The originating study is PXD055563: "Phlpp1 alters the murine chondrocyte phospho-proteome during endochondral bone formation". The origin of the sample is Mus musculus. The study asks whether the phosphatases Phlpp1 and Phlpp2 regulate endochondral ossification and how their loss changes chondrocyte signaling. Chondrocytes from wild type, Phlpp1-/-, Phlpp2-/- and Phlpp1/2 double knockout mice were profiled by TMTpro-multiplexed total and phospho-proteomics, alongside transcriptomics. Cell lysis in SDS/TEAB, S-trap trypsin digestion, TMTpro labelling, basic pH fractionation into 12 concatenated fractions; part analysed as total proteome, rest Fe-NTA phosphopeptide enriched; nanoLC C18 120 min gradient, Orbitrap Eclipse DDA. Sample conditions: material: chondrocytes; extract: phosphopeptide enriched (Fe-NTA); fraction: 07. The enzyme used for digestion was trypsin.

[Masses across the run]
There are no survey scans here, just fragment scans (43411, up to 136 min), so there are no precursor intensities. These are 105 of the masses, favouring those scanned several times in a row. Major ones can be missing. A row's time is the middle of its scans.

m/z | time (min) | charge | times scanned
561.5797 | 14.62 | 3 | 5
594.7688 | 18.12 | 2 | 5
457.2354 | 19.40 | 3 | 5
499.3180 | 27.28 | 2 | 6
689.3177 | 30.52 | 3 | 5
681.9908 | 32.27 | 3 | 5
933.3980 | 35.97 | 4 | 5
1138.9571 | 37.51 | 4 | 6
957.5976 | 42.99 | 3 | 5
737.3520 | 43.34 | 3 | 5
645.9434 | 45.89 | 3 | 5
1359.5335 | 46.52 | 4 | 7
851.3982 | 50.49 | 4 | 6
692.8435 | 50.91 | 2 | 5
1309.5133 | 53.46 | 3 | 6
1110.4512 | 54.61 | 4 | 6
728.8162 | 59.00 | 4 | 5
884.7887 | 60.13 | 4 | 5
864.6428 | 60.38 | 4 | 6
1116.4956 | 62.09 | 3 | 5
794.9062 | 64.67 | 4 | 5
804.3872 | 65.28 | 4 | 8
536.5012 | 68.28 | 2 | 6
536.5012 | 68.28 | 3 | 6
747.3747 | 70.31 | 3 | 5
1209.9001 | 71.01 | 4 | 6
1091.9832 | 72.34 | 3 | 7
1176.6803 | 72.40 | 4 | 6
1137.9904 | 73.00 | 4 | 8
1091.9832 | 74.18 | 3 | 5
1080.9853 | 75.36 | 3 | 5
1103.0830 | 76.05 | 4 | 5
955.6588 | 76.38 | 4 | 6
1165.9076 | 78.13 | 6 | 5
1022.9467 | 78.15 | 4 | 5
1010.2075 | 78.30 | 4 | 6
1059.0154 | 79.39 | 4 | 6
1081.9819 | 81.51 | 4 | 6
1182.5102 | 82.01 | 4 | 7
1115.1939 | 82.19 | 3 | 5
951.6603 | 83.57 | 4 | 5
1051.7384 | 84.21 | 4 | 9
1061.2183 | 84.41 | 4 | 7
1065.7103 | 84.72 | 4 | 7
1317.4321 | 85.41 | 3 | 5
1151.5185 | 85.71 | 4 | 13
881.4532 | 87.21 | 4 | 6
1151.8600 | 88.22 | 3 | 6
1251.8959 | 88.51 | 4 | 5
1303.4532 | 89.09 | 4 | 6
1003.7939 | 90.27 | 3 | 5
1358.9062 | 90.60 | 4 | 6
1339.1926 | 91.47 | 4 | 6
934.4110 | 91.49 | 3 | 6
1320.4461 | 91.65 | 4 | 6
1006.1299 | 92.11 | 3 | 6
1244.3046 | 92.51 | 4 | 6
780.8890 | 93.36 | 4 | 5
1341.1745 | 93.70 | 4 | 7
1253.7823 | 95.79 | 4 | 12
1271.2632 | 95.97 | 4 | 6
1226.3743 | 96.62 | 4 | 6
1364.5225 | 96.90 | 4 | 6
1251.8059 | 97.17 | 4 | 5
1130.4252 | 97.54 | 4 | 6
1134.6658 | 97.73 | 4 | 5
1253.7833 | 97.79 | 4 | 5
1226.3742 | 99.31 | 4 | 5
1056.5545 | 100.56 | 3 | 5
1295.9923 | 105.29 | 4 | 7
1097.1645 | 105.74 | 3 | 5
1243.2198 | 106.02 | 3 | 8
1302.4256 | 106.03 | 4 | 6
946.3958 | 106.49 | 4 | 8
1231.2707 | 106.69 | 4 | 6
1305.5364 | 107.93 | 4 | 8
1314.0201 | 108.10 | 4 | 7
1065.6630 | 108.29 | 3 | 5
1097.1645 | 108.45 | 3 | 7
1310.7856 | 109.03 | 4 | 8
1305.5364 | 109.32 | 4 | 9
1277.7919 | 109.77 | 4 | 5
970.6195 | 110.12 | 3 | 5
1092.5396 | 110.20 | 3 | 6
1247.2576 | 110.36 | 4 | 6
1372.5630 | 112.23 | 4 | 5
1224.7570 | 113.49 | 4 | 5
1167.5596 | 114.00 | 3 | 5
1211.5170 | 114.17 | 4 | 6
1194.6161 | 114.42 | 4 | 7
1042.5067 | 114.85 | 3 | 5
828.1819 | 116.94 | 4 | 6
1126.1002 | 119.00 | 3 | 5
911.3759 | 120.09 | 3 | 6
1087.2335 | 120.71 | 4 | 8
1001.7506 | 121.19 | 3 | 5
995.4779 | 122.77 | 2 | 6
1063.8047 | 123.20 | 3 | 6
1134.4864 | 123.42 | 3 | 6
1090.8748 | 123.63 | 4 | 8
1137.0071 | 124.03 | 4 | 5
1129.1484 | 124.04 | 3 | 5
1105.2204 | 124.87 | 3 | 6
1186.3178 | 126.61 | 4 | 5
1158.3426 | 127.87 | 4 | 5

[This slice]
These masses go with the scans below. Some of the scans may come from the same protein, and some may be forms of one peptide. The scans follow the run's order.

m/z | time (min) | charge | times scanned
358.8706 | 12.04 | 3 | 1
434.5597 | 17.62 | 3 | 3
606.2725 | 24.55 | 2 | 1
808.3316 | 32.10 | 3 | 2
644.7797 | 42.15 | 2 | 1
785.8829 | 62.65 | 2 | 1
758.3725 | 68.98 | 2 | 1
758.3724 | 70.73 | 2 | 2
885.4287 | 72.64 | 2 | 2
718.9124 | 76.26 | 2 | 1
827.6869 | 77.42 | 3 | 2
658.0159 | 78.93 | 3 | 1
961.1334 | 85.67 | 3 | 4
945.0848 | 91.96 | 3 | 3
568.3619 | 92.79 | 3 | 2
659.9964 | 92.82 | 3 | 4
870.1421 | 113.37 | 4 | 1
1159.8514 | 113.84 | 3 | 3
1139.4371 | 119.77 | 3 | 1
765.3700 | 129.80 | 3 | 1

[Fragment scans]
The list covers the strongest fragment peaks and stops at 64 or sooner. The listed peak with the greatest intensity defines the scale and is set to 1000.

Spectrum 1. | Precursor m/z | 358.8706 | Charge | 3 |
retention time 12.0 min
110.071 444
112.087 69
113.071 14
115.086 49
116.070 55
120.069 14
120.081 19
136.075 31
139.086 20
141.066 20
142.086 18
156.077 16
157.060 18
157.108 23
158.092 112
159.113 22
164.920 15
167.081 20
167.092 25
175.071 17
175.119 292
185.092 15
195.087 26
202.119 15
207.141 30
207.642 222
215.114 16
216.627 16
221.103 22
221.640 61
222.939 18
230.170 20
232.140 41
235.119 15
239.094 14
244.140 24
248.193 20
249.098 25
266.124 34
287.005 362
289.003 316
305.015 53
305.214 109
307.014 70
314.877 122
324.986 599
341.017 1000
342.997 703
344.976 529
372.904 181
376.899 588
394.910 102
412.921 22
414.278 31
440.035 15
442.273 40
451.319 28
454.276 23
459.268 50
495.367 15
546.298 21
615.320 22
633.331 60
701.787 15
Annotation:
175.119 y1+
232.140 y2+
459.268 y4+
546.298 y5+
633.331 y6+
442.273 b1+
221.640 b1++
157.108 y1-H2O+
158.092 y1-NH3+
215.114 y2-NH3+
615.320 y6-H2O+
414.278 a1+
110.071 immonium H
112.087 immonium R-NH3
305.214 tag ion
Putative peptide: (+304.21)-HSSVQGR
Assignment confidence: secure
Alternative assignments: n/a
From: Lamin-B2 (Lmnb2, P21619)

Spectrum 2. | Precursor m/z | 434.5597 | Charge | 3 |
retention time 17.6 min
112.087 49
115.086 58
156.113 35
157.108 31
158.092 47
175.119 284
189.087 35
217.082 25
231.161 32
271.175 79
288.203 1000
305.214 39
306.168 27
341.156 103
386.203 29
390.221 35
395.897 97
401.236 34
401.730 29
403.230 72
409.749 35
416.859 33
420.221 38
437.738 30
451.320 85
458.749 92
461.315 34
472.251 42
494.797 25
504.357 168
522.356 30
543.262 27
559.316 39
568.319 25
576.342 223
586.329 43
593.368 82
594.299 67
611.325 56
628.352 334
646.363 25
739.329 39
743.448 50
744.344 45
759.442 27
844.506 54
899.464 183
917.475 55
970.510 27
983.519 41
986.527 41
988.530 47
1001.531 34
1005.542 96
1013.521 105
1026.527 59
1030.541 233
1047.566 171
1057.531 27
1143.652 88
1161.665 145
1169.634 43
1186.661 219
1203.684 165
Annotation:
175.119 y1+
288.203 y2+
403.230 y3+
461.315 b1+
231.161 b1++
576.342 b2+
157.108 y1-H2O+
158.092 y1-NH3+
271.175 y2-NH3+
386.203 y3-NH3+
628.352 y5-H3PO4+
559.316 b2-NH3+
401.236 b4-H3PO4++
458.749 b5-H3PO4++
112.087 immonium R-NH3
305.214 tag ion
Putative peptide: (+304.21)-RDS(+79.97)RDIR
Assignment confidence: secure
Alternative assignments: n/a
From: Nuclear receptor coactivator 5 (Ncoa5, B7ZC24)

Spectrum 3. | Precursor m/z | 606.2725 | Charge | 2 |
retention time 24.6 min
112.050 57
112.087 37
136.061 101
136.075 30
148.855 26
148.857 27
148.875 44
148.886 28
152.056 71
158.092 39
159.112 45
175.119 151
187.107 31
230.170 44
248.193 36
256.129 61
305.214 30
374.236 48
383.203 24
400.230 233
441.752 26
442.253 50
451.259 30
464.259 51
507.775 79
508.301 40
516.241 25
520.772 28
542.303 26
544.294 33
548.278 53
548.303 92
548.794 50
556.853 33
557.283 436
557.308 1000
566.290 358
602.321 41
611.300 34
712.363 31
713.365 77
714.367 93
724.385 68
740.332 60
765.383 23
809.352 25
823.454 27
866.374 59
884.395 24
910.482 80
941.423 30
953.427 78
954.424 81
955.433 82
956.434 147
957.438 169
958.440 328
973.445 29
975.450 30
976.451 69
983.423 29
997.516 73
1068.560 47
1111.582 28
Annotation:
175.119 y1+
740.332 y8+
158.092 y1-NH3+
602.321 b5-H3PO4+
765.383 b6-H3PO4+
557.283 p-H3PO4++
112.087 immonium R-NH3
136.075 immonium Y
305.214 tag ion
Putative peptide: (+304.21)-S(+79.97)GGGGYSSR
Assignment confidence: probable
Alternative assignments: n/a
From: Serine/arginine-rich splicing factor 6 (Srsf6, Q3TWW8)

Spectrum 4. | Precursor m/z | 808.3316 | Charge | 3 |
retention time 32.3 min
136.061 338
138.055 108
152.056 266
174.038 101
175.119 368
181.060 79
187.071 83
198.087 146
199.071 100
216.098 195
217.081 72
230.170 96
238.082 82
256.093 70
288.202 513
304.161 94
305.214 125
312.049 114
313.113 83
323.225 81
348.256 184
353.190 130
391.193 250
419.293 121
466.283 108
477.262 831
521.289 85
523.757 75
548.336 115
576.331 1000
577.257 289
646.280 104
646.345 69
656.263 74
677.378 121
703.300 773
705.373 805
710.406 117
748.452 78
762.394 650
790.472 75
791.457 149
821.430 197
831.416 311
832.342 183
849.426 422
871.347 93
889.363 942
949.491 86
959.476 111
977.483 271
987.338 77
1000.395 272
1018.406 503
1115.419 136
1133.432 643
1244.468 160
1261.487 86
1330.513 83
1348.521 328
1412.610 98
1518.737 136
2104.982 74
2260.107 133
Annotation:
175.119 y1+
304.161 y2+
391.193 y3+
577.257 y5+
987.338 y9+
477.262 b2+
576.331 b3+
705.373 b4+
762.394 b5+
849.426 b6+
977.483 b7+
646.280 y6-H3PO4+
703.300 y7-H3PO4+
832.342 y8-H3PO4+
889.363 y9-H3PO4+
1018.406 y10-H3PO4+
1133.432 y11-H3PO4+
1261.487 y12-H3PO4+
1348.521 y13-H3PO4+
831.416 b6-H2O+
959.476 b7-H2O+
548.336 a3+
677.378 a4+
821.430 a6+
949.491 a7+
187.071 int. EG
198.087 int. SQ-H2O
199.071 int. ES-H2O
216.098 int. SQ
217.081 int. ES
305.214 tag ion
Putative peptide: (+304.21)-GDVEGSQSQDEGEGS(+79.97)GESER
Assignment confidence: secure
Alternative assignments: n/a
From: Structural maintenance of chromosomes protein 3 (Smc3, Q9CW03)

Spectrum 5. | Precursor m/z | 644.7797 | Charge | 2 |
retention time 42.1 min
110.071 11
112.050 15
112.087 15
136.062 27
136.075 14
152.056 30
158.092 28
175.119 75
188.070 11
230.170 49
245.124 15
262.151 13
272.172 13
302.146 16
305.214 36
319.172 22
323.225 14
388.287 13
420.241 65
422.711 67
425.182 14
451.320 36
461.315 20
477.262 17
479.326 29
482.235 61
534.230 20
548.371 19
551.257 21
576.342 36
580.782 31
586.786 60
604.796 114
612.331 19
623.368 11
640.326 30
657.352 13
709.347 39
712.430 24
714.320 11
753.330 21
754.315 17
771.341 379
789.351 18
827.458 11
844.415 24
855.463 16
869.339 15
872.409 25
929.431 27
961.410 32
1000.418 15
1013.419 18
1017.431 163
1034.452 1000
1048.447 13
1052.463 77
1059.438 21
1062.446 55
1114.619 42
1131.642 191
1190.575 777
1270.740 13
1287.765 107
Annotation:
175.119 y1+
262.151 y2+
319.172 y3+
482.235 y4+
420.241 b1+
477.262 b2+
640.326 b3+
158.092 y1-NH3+
245.124 y2-NH3+
302.146 y3-NH3+
551.257 y5-H3PO4+
714.320 y6-H3PO4+
771.341 y7-H3PO4+
709.347 b4-H3PO4+
872.409 b5-H3PO4+
929.431 b6-H3PO4+
612.331 a3+
112.087 immonium R-NH3
136.075 immonium Y
305.214 tag ion
Putative peptide: (+304.21)-DGYS(+79.97)YGSR
Assignment confidence: secure
Alternative assignments: n/a
From: Serine/arginine-rich splicing factor 6 (Srsf6, Q3TWW8)

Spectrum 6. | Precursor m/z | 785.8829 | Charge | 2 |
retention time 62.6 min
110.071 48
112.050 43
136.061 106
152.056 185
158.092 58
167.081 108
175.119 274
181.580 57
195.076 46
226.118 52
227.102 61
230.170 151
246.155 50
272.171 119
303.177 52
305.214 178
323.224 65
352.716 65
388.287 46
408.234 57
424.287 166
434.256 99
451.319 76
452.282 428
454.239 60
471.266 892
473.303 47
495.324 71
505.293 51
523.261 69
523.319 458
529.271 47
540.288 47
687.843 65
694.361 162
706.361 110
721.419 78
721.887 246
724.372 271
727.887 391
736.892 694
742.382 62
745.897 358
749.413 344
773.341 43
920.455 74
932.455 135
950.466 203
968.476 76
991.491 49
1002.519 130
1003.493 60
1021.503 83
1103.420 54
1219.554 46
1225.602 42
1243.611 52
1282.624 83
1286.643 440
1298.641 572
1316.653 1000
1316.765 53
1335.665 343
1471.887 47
Annotation:
175.119 y1+
246.155 y2+
471.266 y5+
452.282 b1+
523.319 b2+
749.413 b4+
158.092 y1-NH3+
454.239 y5-NH3+
540.288 y6-H3PO4+
724.372 y8-H3PO4+
950.466 y10-H3PO4+
1021.503 y11-H3PO4+
1002.519 b7-H3PO4+
424.287 a1+
495.324 a2+
721.419 a4+
736.892 p-H3PO4++
226.118 int. PGA
305.214 tag ion
Putative peptide: (+304.21)-FAPEPSS(+79.97)PGAAR
Assignment confidence: probable
Alternative assignments: (+304.21)-FAPEPS(+79.97)SPGAAR - outside chance
These differ only in where the modification sits.
From: GTP-binding protein 1 (Gtpbp1, O08582)

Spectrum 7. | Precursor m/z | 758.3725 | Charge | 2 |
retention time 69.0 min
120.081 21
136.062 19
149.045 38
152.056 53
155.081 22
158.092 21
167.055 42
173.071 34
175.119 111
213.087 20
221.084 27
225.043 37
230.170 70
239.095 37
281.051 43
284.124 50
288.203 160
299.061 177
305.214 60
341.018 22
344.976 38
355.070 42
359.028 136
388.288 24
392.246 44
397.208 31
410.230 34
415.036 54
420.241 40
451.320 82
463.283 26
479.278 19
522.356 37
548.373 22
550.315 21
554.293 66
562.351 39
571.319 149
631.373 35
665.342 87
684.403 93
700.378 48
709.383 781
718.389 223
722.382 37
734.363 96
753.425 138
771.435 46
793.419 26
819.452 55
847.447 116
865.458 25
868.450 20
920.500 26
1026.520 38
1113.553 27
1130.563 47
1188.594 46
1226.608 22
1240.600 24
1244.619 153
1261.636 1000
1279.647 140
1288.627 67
Annotation:
175.119 y1+
288.203 y2+
571.319 y5+
684.403 y6+
392.246 b1+
479.278 b2+
550.315 b3+
665.342 b4+
158.092 y1-NH3+
554.293 y5-NH3+
753.425 y7-H3PO4+
868.450 y8-H3PO4+
1026.520 y10-H3PO4+
734.363 b5-H3PO4+
847.447 b6-H3PO4+
1130.563 b9-H3PO4+
709.383 p-H3PO4++
284.124 int. PGE
397.208 int. LPGE
305.214 tag ion
Putative peptide: (+304.21)-SSADS(+79.97)LPGELR
Assignment confidence: secure
Alternative assignments: n/a
From: Nuclear receptor coactivator 5 (Ncoa5, B7ZC24)
Likely interfering peptide: (+304.21)-GTVC(+57.02)AANDFNPDADAK(+304.21) (3+, m/z 758.72): y1+ 451.320, b2+ 463.283, y2+ 522.356, b3+ 562.351, b4+ 722.382, b5+ 793.419, y6+ 920.500, b9+ 1240.600

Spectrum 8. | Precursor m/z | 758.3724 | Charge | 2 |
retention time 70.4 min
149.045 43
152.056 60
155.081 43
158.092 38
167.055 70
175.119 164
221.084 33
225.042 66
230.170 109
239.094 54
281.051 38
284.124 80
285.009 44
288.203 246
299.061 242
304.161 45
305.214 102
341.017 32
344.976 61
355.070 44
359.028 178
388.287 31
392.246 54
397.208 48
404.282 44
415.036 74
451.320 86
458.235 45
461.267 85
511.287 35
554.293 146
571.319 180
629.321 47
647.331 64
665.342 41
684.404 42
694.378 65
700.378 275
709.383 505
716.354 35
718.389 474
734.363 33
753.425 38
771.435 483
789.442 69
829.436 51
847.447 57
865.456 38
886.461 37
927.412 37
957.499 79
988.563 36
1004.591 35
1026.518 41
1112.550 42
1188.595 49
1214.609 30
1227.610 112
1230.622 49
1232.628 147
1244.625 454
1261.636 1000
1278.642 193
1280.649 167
Same precursor as scan 7. A modification may sit on another residue here, which would move the fragments between the two sites. The peaks in common include scan 7's b1+, y1+, y2+, y5+ and y6+.
Annotation:
175.119 y1+
288.203 y2+
571.319 y5+
684.404 y6+
771.435 y7+
886.461 y8+
957.499 y9+
392.246 b1+
158.092 y1-NH3+
554.293 y5-NH3+
753.425 y7-H2O+
1026.518 y10-H3PO4+
461.267 b2-H3PO4+
647.331 b4-H3PO4+
734.363 b5-H3PO4+
847.447 b6-H3PO4+
927.412 b6-H2O+
709.383 p-H3PO4++
284.124 int. PGE
397.208 int. LPGE
305.214 tag ion
Putative peptide: (+304.21)-SS(+79.97)ADSLPGELR
Assignment confidence: secure
Alternative assignments: n/a
From: Nuclear receptor coactivator 5 (Ncoa5, B7ZC24)

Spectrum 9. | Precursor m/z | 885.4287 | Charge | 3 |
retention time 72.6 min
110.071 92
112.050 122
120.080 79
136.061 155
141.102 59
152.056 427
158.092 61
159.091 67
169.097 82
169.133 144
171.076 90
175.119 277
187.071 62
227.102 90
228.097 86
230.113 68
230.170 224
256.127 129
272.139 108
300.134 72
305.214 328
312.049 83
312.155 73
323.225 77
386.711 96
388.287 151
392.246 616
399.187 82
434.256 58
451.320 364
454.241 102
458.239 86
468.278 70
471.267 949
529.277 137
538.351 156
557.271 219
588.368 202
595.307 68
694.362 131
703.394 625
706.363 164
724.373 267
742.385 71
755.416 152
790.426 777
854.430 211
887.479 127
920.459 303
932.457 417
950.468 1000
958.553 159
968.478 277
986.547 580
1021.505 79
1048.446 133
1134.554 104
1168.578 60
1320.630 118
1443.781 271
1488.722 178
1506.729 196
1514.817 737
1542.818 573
Annotation:
175.119 y1+
471.267 y5+
1048.446 y10+
392.246 b1+
588.368 b3+
703.394 b4+
790.426 b5+
887.479 b6+
986.547 b7+
158.092 y1-NH3+
454.241 y5-NH3+
724.373 y8-H3PO4+
950.468 y10-H3PO4+
1021.505 y11-H3PO4+
1168.578 y12-H3PO4+
1542.818 b13-CH4SO+
958.553 a7+
141.102 int. PA-CO
169.097 int. PA
227.102 int. PE
256.127 int. PAS
312.155 int. PVD
399.187 int. PVDS
595.307 int. PVDSPV
120.080 immonium F
305.214 tag ion
Putative peptide: (+304.21)-SPVDSPVPASM(+15.99)FAPEPSS(+79.97)PGAAR
Assignment confidence: favoured
Alternative assignments: (+304.21)-SPVDSPVPASM(+15.99)FAPEPS(+79.97)SPGAAR - outside chance
These differ only in where the modification sits.
From: GTP-binding protein 1 (Gtpbp1, O08582)

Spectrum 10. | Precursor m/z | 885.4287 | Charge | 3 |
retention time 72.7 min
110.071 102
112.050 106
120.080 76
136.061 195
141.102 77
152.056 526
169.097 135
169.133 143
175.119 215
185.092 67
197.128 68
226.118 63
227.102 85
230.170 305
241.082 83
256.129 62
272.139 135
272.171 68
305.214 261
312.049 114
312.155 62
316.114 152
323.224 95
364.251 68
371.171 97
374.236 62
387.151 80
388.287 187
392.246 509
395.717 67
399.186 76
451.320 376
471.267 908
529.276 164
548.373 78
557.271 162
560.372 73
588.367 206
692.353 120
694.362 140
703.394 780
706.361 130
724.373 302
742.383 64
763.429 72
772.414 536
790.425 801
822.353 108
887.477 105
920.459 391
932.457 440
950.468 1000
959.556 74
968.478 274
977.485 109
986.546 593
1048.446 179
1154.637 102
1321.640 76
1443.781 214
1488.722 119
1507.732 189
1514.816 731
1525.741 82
Annotation:
175.119 y1+
471.267 y5+
822.353 y8+
1048.446 y10+
392.246 b1+
588.367 b3+
703.394 b4+
790.425 b5+
887.477 b6+
986.546 b7+
1154.637 b9+
724.373 y8-H3PO4+
950.468 y10-H3PO4+
772.414 b5-H2O+
364.251 a1+
560.372 a3+
141.102 int. PA-CO
169.097 int. PA
169.133 int. PV-CO
185.092 int. SP
197.128 int. PV
226.118 int. PGA
227.102 int. PE
256.129 int. PAS
312.155 int. PVD
399.186 int. PVDS
120.080 immonium F
305.214 tag ion
Putative peptide: (+304.21)-SPVDSPVPASM(+15.99)FAPEPSS(+79.97)PGAAR
Assignment confidence: favoured
Alternative assignments: (+304.21)-SPVDSPVPASM(+15.99)FAPEPS(+79.97)SPGAAR - outside chance
These differ only in where the modification sits.
From: GTP-binding protein 1 (Gtpbp1, O08582)

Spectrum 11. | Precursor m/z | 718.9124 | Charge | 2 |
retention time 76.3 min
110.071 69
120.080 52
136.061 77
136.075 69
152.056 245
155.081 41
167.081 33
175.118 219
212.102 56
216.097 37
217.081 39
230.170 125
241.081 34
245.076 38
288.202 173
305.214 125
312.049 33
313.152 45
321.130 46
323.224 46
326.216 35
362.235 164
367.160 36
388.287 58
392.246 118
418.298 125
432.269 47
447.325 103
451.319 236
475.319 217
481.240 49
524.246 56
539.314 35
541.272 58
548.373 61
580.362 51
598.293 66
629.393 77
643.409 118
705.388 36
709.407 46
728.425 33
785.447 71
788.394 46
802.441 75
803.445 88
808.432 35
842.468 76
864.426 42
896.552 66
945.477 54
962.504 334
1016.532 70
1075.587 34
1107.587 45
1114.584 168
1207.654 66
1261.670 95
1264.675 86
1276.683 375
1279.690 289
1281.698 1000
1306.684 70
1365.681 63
Annotation:
175.118 y1+
541.272 y5+
598.293 y6+
808.432 y8+
962.504 y10+
1075.587 y11+
362.235 b1+
475.319 b2+
629.393 b4+
896.552 b7+
524.246 y5-NH3+
945.477 y10-NH3+
447.325 a2+
367.160 int. PPGD
305.214 tag ion
Putative peptide: (+304.21)-GLPGPLGPPGDR
Assignment confidence: secure
Alternative assignments: n/a
From: Collagen, type IX, alpha 3 (Col9a3, A2ACT7)

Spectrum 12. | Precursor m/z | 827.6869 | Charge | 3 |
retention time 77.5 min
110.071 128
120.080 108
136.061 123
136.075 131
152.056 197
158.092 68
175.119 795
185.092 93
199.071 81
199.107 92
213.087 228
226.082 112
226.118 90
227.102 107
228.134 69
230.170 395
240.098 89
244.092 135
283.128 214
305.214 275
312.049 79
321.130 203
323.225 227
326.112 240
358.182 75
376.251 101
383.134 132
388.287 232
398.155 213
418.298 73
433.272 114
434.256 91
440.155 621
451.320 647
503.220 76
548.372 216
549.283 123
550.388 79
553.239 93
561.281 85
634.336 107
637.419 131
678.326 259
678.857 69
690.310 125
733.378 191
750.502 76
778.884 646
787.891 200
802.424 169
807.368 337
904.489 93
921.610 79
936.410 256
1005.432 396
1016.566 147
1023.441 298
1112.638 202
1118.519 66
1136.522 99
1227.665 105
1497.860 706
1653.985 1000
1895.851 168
Annotation:
175.119 y1+
326.112 y2+
383.134 y3+
440.155 y4+
553.239 y5+
434.256 b1+
549.283 b2+
678.326 b3+
807.368 b4+
936.410 b5+
1023.441 b6+
1136.522 b7+
158.092 y1-NH3+
1005.432 b6-H2O+
1118.519 b7-H2O+
228.134 int. IGG
136.075 immonium Y
305.214 tag ion
Putative peptide: (+304.21)-EDEEESLNEVGYDDIGGC(+47.98)R
Assignment confidence: probable
Alternative assignments: n/a
From: Transitional endoplasmic reticulum ATPase (Vcp, Q01853)

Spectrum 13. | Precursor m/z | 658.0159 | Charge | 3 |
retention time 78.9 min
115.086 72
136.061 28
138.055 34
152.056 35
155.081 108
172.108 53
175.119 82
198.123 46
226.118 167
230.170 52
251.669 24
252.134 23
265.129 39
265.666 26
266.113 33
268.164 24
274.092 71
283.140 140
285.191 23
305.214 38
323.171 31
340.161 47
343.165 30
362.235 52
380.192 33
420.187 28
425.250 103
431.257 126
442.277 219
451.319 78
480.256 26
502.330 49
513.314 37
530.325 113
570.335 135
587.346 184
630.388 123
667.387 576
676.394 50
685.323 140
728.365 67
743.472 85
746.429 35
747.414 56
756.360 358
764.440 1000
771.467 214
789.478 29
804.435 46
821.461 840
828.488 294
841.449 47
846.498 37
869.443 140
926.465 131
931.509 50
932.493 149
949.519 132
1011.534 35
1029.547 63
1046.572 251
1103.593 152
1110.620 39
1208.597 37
Annotation:
175.119 y1+
442.277 y4+
513.314 y5+
570.335 y6+
667.387 y7+
764.440 y8+
821.461 y9+
949.519 y10+
1046.572 y11+
1103.593 y12+
362.235 b1+
685.323 b4+
756.360 b5+
869.443 b6+
926.465 b7+
1208.597 b10+
425.250 y4-NH3+
747.414 y8-NH3+
804.435 y9-NH3+
932.493 y10-NH3+
1029.547 y11-NH3+
431.257 b2-H3PO4+
530.325 b3-H3PO4+
587.346 b4-H3PO4+
771.467 b6-H3PO4+
828.488 b7-H3PO4+
1110.620 b10-H3PO4+
728.365 a5+
841.449 a6+
155.081 int. GP
198.123 int. PQ-CO
226.118 int. PQ
252.134 int. GPP
268.164 int. LGP
283.140 int. GPQ
323.171 int. PPGA
340.161 int. GPQG
380.192 int. PQGP
305.214 tag ion
Putative peptide: (+304.21)-GS(+79.97)VGALGPQGPPGAPGIR
Assignment confidence: secure
Alternative assignments: n/a
From: Collagen, type IX, alpha 3 (Col9a3, A2ACT7)

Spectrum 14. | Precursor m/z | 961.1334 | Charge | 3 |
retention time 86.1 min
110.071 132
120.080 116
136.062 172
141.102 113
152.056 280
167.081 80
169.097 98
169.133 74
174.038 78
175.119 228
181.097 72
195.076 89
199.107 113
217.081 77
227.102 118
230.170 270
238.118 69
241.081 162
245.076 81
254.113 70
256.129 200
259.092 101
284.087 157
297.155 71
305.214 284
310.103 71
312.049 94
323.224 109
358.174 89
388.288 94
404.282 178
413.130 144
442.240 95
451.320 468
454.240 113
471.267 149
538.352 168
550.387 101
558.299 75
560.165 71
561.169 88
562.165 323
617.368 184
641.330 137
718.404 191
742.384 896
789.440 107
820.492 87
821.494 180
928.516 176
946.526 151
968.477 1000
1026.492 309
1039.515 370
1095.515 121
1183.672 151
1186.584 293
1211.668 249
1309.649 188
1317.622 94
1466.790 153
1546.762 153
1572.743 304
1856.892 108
Annotation:
175.119 y1+
471.267 y5+
558.299 y6+
742.384 y8+
968.477 y10+
1039.515 y11+
1186.584 y12+
1317.622 y13+
1572.743 y16+
358.174 b3++
1026.492 b6+
1309.649 b9+
454.240 y5-NH3+
617.368 b3-H3PO4+
928.516 b6-H3PO4+
1095.515 b7-H2O+
1211.668 b9-H3PO4+
1466.790 b12-H3PO4+
1546.762 b12-H2O+
141.102 int. PA-CO
169.097 int. PA
199.107 int. PE-CO
227.102 int. PE
238.118 int. PAS-H2O
256.129 int. PAS
297.155 int. PGAA
120.080 immonium F
305.214 tag ion
Putative peptide: (+304.21)-SRS(+79.97)PVDSPVPASMFAPEPSSPGAAR
Assignment confidence: favoured
Alternative assignments: (+304.21)-S(+79.97)RSPVDSPVPASMFAPEPSSPGAAR - outside chance
These differ only in where the modification sits.
From: GTP-binding protein 1 (Gtpbp1, O08582)

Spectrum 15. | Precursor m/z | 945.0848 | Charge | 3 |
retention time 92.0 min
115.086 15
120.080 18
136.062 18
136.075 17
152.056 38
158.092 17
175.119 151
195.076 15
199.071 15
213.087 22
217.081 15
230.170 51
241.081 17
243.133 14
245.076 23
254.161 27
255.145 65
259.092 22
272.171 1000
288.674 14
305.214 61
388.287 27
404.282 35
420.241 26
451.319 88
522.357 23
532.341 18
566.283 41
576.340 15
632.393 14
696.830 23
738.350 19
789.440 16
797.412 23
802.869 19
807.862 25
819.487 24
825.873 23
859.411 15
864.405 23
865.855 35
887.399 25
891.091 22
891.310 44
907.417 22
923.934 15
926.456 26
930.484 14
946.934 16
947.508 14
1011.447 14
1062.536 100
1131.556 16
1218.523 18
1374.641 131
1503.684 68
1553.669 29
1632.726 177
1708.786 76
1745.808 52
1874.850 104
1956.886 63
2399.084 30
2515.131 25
Annotation:
175.119 y1+
272.171 y2+
420.241 b1+
576.340 b2+
288.674 b2++
947.508 b5+
1062.536 b6+
865.855 b11++
158.092 y1-NH3+
254.161 y2-H2O+
255.145 y2-NH3+
797.412 y7-CH4SO+
926.456 y8-CH4SO+
930.484 b5-NH3+
1131.556 b7-H3PO4+
566.283 b7-H3PO4++
1374.641 b9-H3PO4+
1503.684 b10-H3PO4+
1632.726 b11-H3PO4+
1745.808 b12-H3PO4+
1874.850 b13-H3PO4+
1011.447 b14-H3PO4++
213.087 int. DP
217.081 int. ED-CO
241.081 int. EE-H2O
243.133 int. LE
245.076 int. ED
259.092 int. EE
305.214 tag ion
Putative peptide: (+304.21)-DRLEEDS(+79.97)QDEEIEM(+15.99)LVDDPR
Assignment confidence: secure
Alternative assignments: n/a
From: FERM domain-containing protein 6 (Frmd6, Q8C0V9)

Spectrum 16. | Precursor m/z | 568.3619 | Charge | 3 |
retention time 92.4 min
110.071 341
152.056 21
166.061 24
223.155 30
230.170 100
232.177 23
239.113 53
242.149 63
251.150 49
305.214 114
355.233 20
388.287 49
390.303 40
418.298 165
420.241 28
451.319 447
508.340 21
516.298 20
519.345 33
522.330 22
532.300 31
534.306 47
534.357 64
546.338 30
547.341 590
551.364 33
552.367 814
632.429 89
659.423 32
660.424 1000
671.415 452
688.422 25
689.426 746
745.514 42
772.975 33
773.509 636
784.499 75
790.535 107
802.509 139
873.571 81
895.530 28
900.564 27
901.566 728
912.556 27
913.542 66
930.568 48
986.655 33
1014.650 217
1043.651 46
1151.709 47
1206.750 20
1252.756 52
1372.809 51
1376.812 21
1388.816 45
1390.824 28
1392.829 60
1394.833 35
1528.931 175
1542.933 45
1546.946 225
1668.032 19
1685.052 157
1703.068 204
Annotation:
451.319 y1+
552.367 y2+
689.426 y3+
802.509 y4+
930.568 y5+
1043.651 y6+
522.330 y6++
418.298 b1+
547.341 b2+
660.424 b3+
773.509 b4+
901.566 b5+
1014.650 b6+
1151.709 b7+
1252.756 b8+
534.357 y2-H2O+
671.415 y3-H2O+
784.499 y4-H2O+
912.556 y5-H2O+
913.542 y5-NH3+
390.303 a1+
519.345 a2+
632.429 a3+
745.514 a4+
873.571 a5+
986.655 a6+
1703.068 p+
223.155 int. IH-CO
239.113 int. HT
242.149 int. LQ
251.150 int. IH
355.233 int. ILQ
110.071 immonium H
305.214 tag ion
Putative peptide: (+304.21)-LEILQIHTK(+304.21)
Assignment confidence: secure
Alternative assignments: n/a
From: Transitional endoplasmic reticulum ATPase (Vcp, Q01853)

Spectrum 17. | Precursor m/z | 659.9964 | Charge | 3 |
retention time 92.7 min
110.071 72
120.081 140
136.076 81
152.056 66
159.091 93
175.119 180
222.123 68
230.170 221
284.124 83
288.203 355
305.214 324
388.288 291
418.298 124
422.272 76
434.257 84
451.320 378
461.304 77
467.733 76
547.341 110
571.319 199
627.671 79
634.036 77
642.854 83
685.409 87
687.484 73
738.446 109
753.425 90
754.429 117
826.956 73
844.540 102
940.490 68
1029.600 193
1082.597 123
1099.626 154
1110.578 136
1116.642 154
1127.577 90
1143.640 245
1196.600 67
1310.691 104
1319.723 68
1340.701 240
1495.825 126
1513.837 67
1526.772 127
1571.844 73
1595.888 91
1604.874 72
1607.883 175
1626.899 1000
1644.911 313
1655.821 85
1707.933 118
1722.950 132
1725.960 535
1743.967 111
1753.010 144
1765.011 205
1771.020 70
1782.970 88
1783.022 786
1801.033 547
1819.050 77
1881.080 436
Against scan 7, this peptide measures about 462.24 Da heavier. Shared peaks include scan 7's y1+, y2+ and y5+. Moved by the same mass: scan 7's b4+ to 1127.577 (b7+ here).
Annotation:
175.119 y1+
288.203 y2+
571.319 y5+
418.298 b1+
687.484 b3+
1127.577 b7+
753.425 y7-H3PO4+
422.272 b5-H3PO4++
1029.600 b7-H3PO4+
1196.600 b8-H3PO4+
305.214 tag ion
Putative peptide: (+304.21)-LLRSS(+79.97)ADS(+79.97)LPGELR
Assignment confidence: uncertain
Alternative assignments: (+304.21)-LLRS(+79.97)SADS(+79.97)LPGELR - uncertain
These differ only in where the modification sits.
From: Nuclear receptor coactivator 5 (Ncoa5, B7ZC24)

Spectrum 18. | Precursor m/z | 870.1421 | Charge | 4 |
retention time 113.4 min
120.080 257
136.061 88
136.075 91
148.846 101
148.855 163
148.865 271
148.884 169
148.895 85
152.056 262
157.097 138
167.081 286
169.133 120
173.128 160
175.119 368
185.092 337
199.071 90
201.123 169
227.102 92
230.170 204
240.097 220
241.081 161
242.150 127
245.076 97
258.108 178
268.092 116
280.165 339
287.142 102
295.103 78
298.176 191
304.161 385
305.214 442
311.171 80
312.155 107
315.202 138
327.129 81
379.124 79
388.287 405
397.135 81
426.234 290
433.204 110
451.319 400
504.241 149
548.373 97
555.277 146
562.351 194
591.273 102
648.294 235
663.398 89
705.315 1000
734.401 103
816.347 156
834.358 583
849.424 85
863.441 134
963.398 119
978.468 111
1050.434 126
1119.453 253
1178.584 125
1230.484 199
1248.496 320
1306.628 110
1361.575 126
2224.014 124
Annotation:
175.119 y1+
304.161 y2+
433.204 y3+
504.241 y4+
591.273 y5+
648.294 y6+
705.315 y7+
834.358 y8+
963.398 y9+
1050.434 y10+
287.142 b2+
816.347 y8-H2O+
1119.453 y11-H3PO4+
1248.496 y12-H3PO4+
1361.575 y13-H3PO4+
2224.014 y18-H3PO4+
280.165 int. LPS-H2O
298.176 int. LPS
426.234 int. PSLQ
555.277 int. PSLQE
734.401 int. GDEK(+304.21)
305.214 tag ion
Putative peptide: (+42.01)-MLPSLQESLDGDEK(+304.21)ELES(+79.97)SEEGGSAEER
Assignment confidence: probable
Alternative assignments: n/a
From: Protein Njmu-R1 (Q9CYI0)

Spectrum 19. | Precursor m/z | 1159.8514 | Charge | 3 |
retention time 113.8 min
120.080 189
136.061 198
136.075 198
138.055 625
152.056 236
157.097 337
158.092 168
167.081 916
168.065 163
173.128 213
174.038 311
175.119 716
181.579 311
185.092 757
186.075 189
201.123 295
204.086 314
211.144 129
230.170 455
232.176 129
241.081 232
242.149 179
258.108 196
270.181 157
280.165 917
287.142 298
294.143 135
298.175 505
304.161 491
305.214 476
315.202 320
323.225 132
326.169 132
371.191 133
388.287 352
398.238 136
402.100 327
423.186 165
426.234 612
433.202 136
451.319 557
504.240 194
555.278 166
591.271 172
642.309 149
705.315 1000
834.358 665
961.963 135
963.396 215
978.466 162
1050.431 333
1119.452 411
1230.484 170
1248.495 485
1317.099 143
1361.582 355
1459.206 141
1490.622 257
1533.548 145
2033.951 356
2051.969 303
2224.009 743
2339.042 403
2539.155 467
Same neutral mass as scan 18, in a different charge state and at about the same time. The peaks in common include scan 18's y2+, y3+, y4+, y5+, y7+, y8+, y9+ and y10+.
Annotation:
175.119 y1+
304.161 y2+
433.202 y3+
504.240 y4+
591.271 y5+
705.315 y7+
834.358 y8+
963.396 y9+
1050.431 y10+
287.142 b2+
158.092 y1-NH3+
1119.452 y11-H3PO4+
1248.495 y12-H3PO4+
1361.582 y13-H3PO4+
1490.622 y14-H3PO4+
961.963 y15-H3PO4++
2051.969 y16-H3PO4+
2224.009 y18-H3PO4+
2339.042 y19-H3PO4+
2539.155 y21-H3PO4+
280.165 int. LPS-H2O
298.175 int. LPS
371.191 int. LQE
426.234 int. PSLQ
555.278 int. PSLQE
642.309 int. PSLQES
305.214 tag ion
Putative peptide: (+42.01)-MLPSLQESLDGDEK(+304.21)ELES(+79.97)SEEGGSAEER
Assignment confidence: probable
Alternative assignments: (+42.01)-MLPSLQESLDGDEK(+304.21)ELESS(+79.97)EEGGSAEER - outside chance
These differ only in where the modification sits.
From: Protein Njmu-R1 (Q9CYI0)

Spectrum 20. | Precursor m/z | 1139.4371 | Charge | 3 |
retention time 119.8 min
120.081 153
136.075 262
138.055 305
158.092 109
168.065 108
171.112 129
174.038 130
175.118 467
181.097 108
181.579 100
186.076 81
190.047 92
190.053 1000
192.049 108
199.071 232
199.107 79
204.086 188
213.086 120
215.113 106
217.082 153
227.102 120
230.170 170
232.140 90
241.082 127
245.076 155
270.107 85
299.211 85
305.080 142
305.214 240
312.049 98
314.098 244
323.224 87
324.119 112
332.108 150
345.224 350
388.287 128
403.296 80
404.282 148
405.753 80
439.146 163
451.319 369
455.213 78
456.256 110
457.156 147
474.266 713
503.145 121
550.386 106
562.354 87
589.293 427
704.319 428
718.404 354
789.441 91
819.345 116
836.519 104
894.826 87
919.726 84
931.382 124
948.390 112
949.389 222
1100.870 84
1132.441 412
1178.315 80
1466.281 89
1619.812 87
Annotation: no assignments
Putative peptide: no confident match

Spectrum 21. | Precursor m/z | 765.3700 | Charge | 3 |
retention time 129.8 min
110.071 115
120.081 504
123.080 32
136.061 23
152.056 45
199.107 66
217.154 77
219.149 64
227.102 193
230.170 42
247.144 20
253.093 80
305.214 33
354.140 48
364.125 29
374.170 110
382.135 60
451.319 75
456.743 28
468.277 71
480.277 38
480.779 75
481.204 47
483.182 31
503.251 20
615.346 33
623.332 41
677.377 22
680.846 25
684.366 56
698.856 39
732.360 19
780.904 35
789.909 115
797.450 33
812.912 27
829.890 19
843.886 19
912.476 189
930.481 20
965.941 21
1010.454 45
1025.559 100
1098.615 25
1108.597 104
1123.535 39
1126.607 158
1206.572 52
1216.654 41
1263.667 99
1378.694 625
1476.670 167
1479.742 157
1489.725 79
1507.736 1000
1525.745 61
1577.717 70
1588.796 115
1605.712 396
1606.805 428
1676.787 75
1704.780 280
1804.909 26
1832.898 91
Annotation:
217.154 y2+
468.277 b1+
615.346 b2+
1010.454 b5+
1123.535 b6+
1476.670 b9+
1605.712 b10+
1704.780 b11+
965.941 b13++
684.366 b3-H3PO4+
797.450 b4-H3PO4+
912.476 b5-H3PO4+
1025.559 b6-H3PO4+
1126.607 b7-H3PO4+
1206.572 b7-H2O+
1263.667 b8-H3PO4+
1378.694 b9-H3PO4+
1507.736 b10-H3PO4+
1606.805 b11-H3PO4+
843.886 b11-H2O++
1832.898 b13-H3PO4+
1577.717 a10+
1676.787 a11+
199.107 int. PE-CO
219.149 int. FV-CO
227.102 int. PE
247.144 int. FV
253.093 int. HD
354.140 int. THD
364.125 int. HDE-H2O
374.170 int. PEF
382.135 int. HDE
481.204 int. HDEV
483.182 int. THDE
110.071 immonium H
120.081 immonium F
305.214 tag ion
Putative peptide: (+304.21)-YFS(+79.97)LDLTHDEVPEFVV
Assignment confidence: secure
Alternative assignments: n/a
From: FERM domain-containing protein 6 (Frmd6, Q8C0V9)

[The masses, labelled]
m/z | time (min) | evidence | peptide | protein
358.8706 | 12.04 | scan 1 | (+304.21)-HSSVQGR | Lmnb2
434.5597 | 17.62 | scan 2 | (+304.21)-RDS(+79.97)RDIR | Ncoa5
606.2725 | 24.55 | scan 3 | (+304.21)-S(+79.97)GGGGYSSR | Srsf6
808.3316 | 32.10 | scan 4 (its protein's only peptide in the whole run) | (+304.21)-GDVEGSQSQDEGEGS(+79.97)GESER | Smc3 (rests on one peptide)
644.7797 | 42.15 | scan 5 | (+304.21)-DGYS(+79.97)YGSR | Srsf6
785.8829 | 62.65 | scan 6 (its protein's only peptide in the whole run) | (+304.21)-FAPEPSS(+79.97)PGAAR (site uncertain) | Gtpbp1 (rests on one peptide)
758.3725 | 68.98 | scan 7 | (+304.21)-SSADS(+79.97)LPGELR | Ncoa5
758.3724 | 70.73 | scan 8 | (+304.21)-SS(+79.97)ADSLPGELR | Ncoa5
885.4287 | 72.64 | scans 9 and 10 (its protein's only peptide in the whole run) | (+304.21)-SPVDSPVPASM(+15.99)FAPEPSS(+79.97)PGAAR (site uncertain) | Gtpbp1 (rests on one peptide)
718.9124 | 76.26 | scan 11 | (+304.21)-GLPGPLGPPGDR | Col9a3
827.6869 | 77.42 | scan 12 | (+304.21)-EDEEESLNEVGYDDIGGC(+47.98)R | Vcp
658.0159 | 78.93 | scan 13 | (+304.21)-GS(+79.97)VGALGPQGPPGAPGIR | Col9a3
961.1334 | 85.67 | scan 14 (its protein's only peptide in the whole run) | (+304.21)-SRS(+79.97)PVDSPVPASMFAPEPSSPGAAR (site uncertain) | Gtpbp1 (rests on one peptide)
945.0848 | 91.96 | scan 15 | (+304.21)-DRLEEDS(+79.97)QDEEIEM(+15.99)LVDDPR | Frmd6
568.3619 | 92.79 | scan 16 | (+304.21)-LEILQIHTK(+304.21) | Vcp
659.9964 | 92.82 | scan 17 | (+304.21)-LLRSS(+79.97)ADS(+79.97)LPGELR (site uncertain) | Ncoa5
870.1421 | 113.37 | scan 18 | (+42.01)-MLPSLQESLDGDEK(+304.21)ELES(+79.97)SEEGGSAEER | Protein Njmu-R1 (Q9CYI0)
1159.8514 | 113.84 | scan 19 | (+42.01)-MLPSLQESLDGDEK(+304.21)ELES(+79.97)SEEGGSAEER (site uncertain) | Protein Njmu-R1 (Q9CYI0)
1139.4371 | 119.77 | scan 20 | unassigned | -
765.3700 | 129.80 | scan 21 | (+304.21)-YFS(+79.97)LDLTHDEVPEFVV | Frmd6

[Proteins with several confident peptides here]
- Scans 2, 7, 8 and 17: 3 peptides of Nuclear receptor coactivator 5 (Ncoa5, B7ZC24). These scans cover residues 49-55 and 374-387 of its 406 residues.
- Scans 3 and 5: 2 peptides of Serine/arginine-rich splicing factor 6 (Srsf6, Q3TWW8). These scans cover residues 78-94 of its 339 residues.
- Scans 6, 9, 10 and 14: 3 peptides of GTP-binding protein 1 (Gtpbp1, O08582). These scans cover residues 6-30 of its 668 residues.
- Scans 11 and 13: 2 peptides of Collagen, type IX, alpha 3 (Col9a3, A2ACT7). These scans cover residues 231-242 and 381-398 of its 680 residues.
- Scans 12 and 16: 2 peptides of Transitional endoplasmic reticulum ATPase (Vcp, Q01853). These scans cover residues 192-210 and 378-386 of its 806 residues.
- Scans 15 and 21: 2 peptides of FERM domain-containing protein 6 (Frmd6, Q8C0V9). These scans cover residues 444-463 and 607-622 of its 622 residues.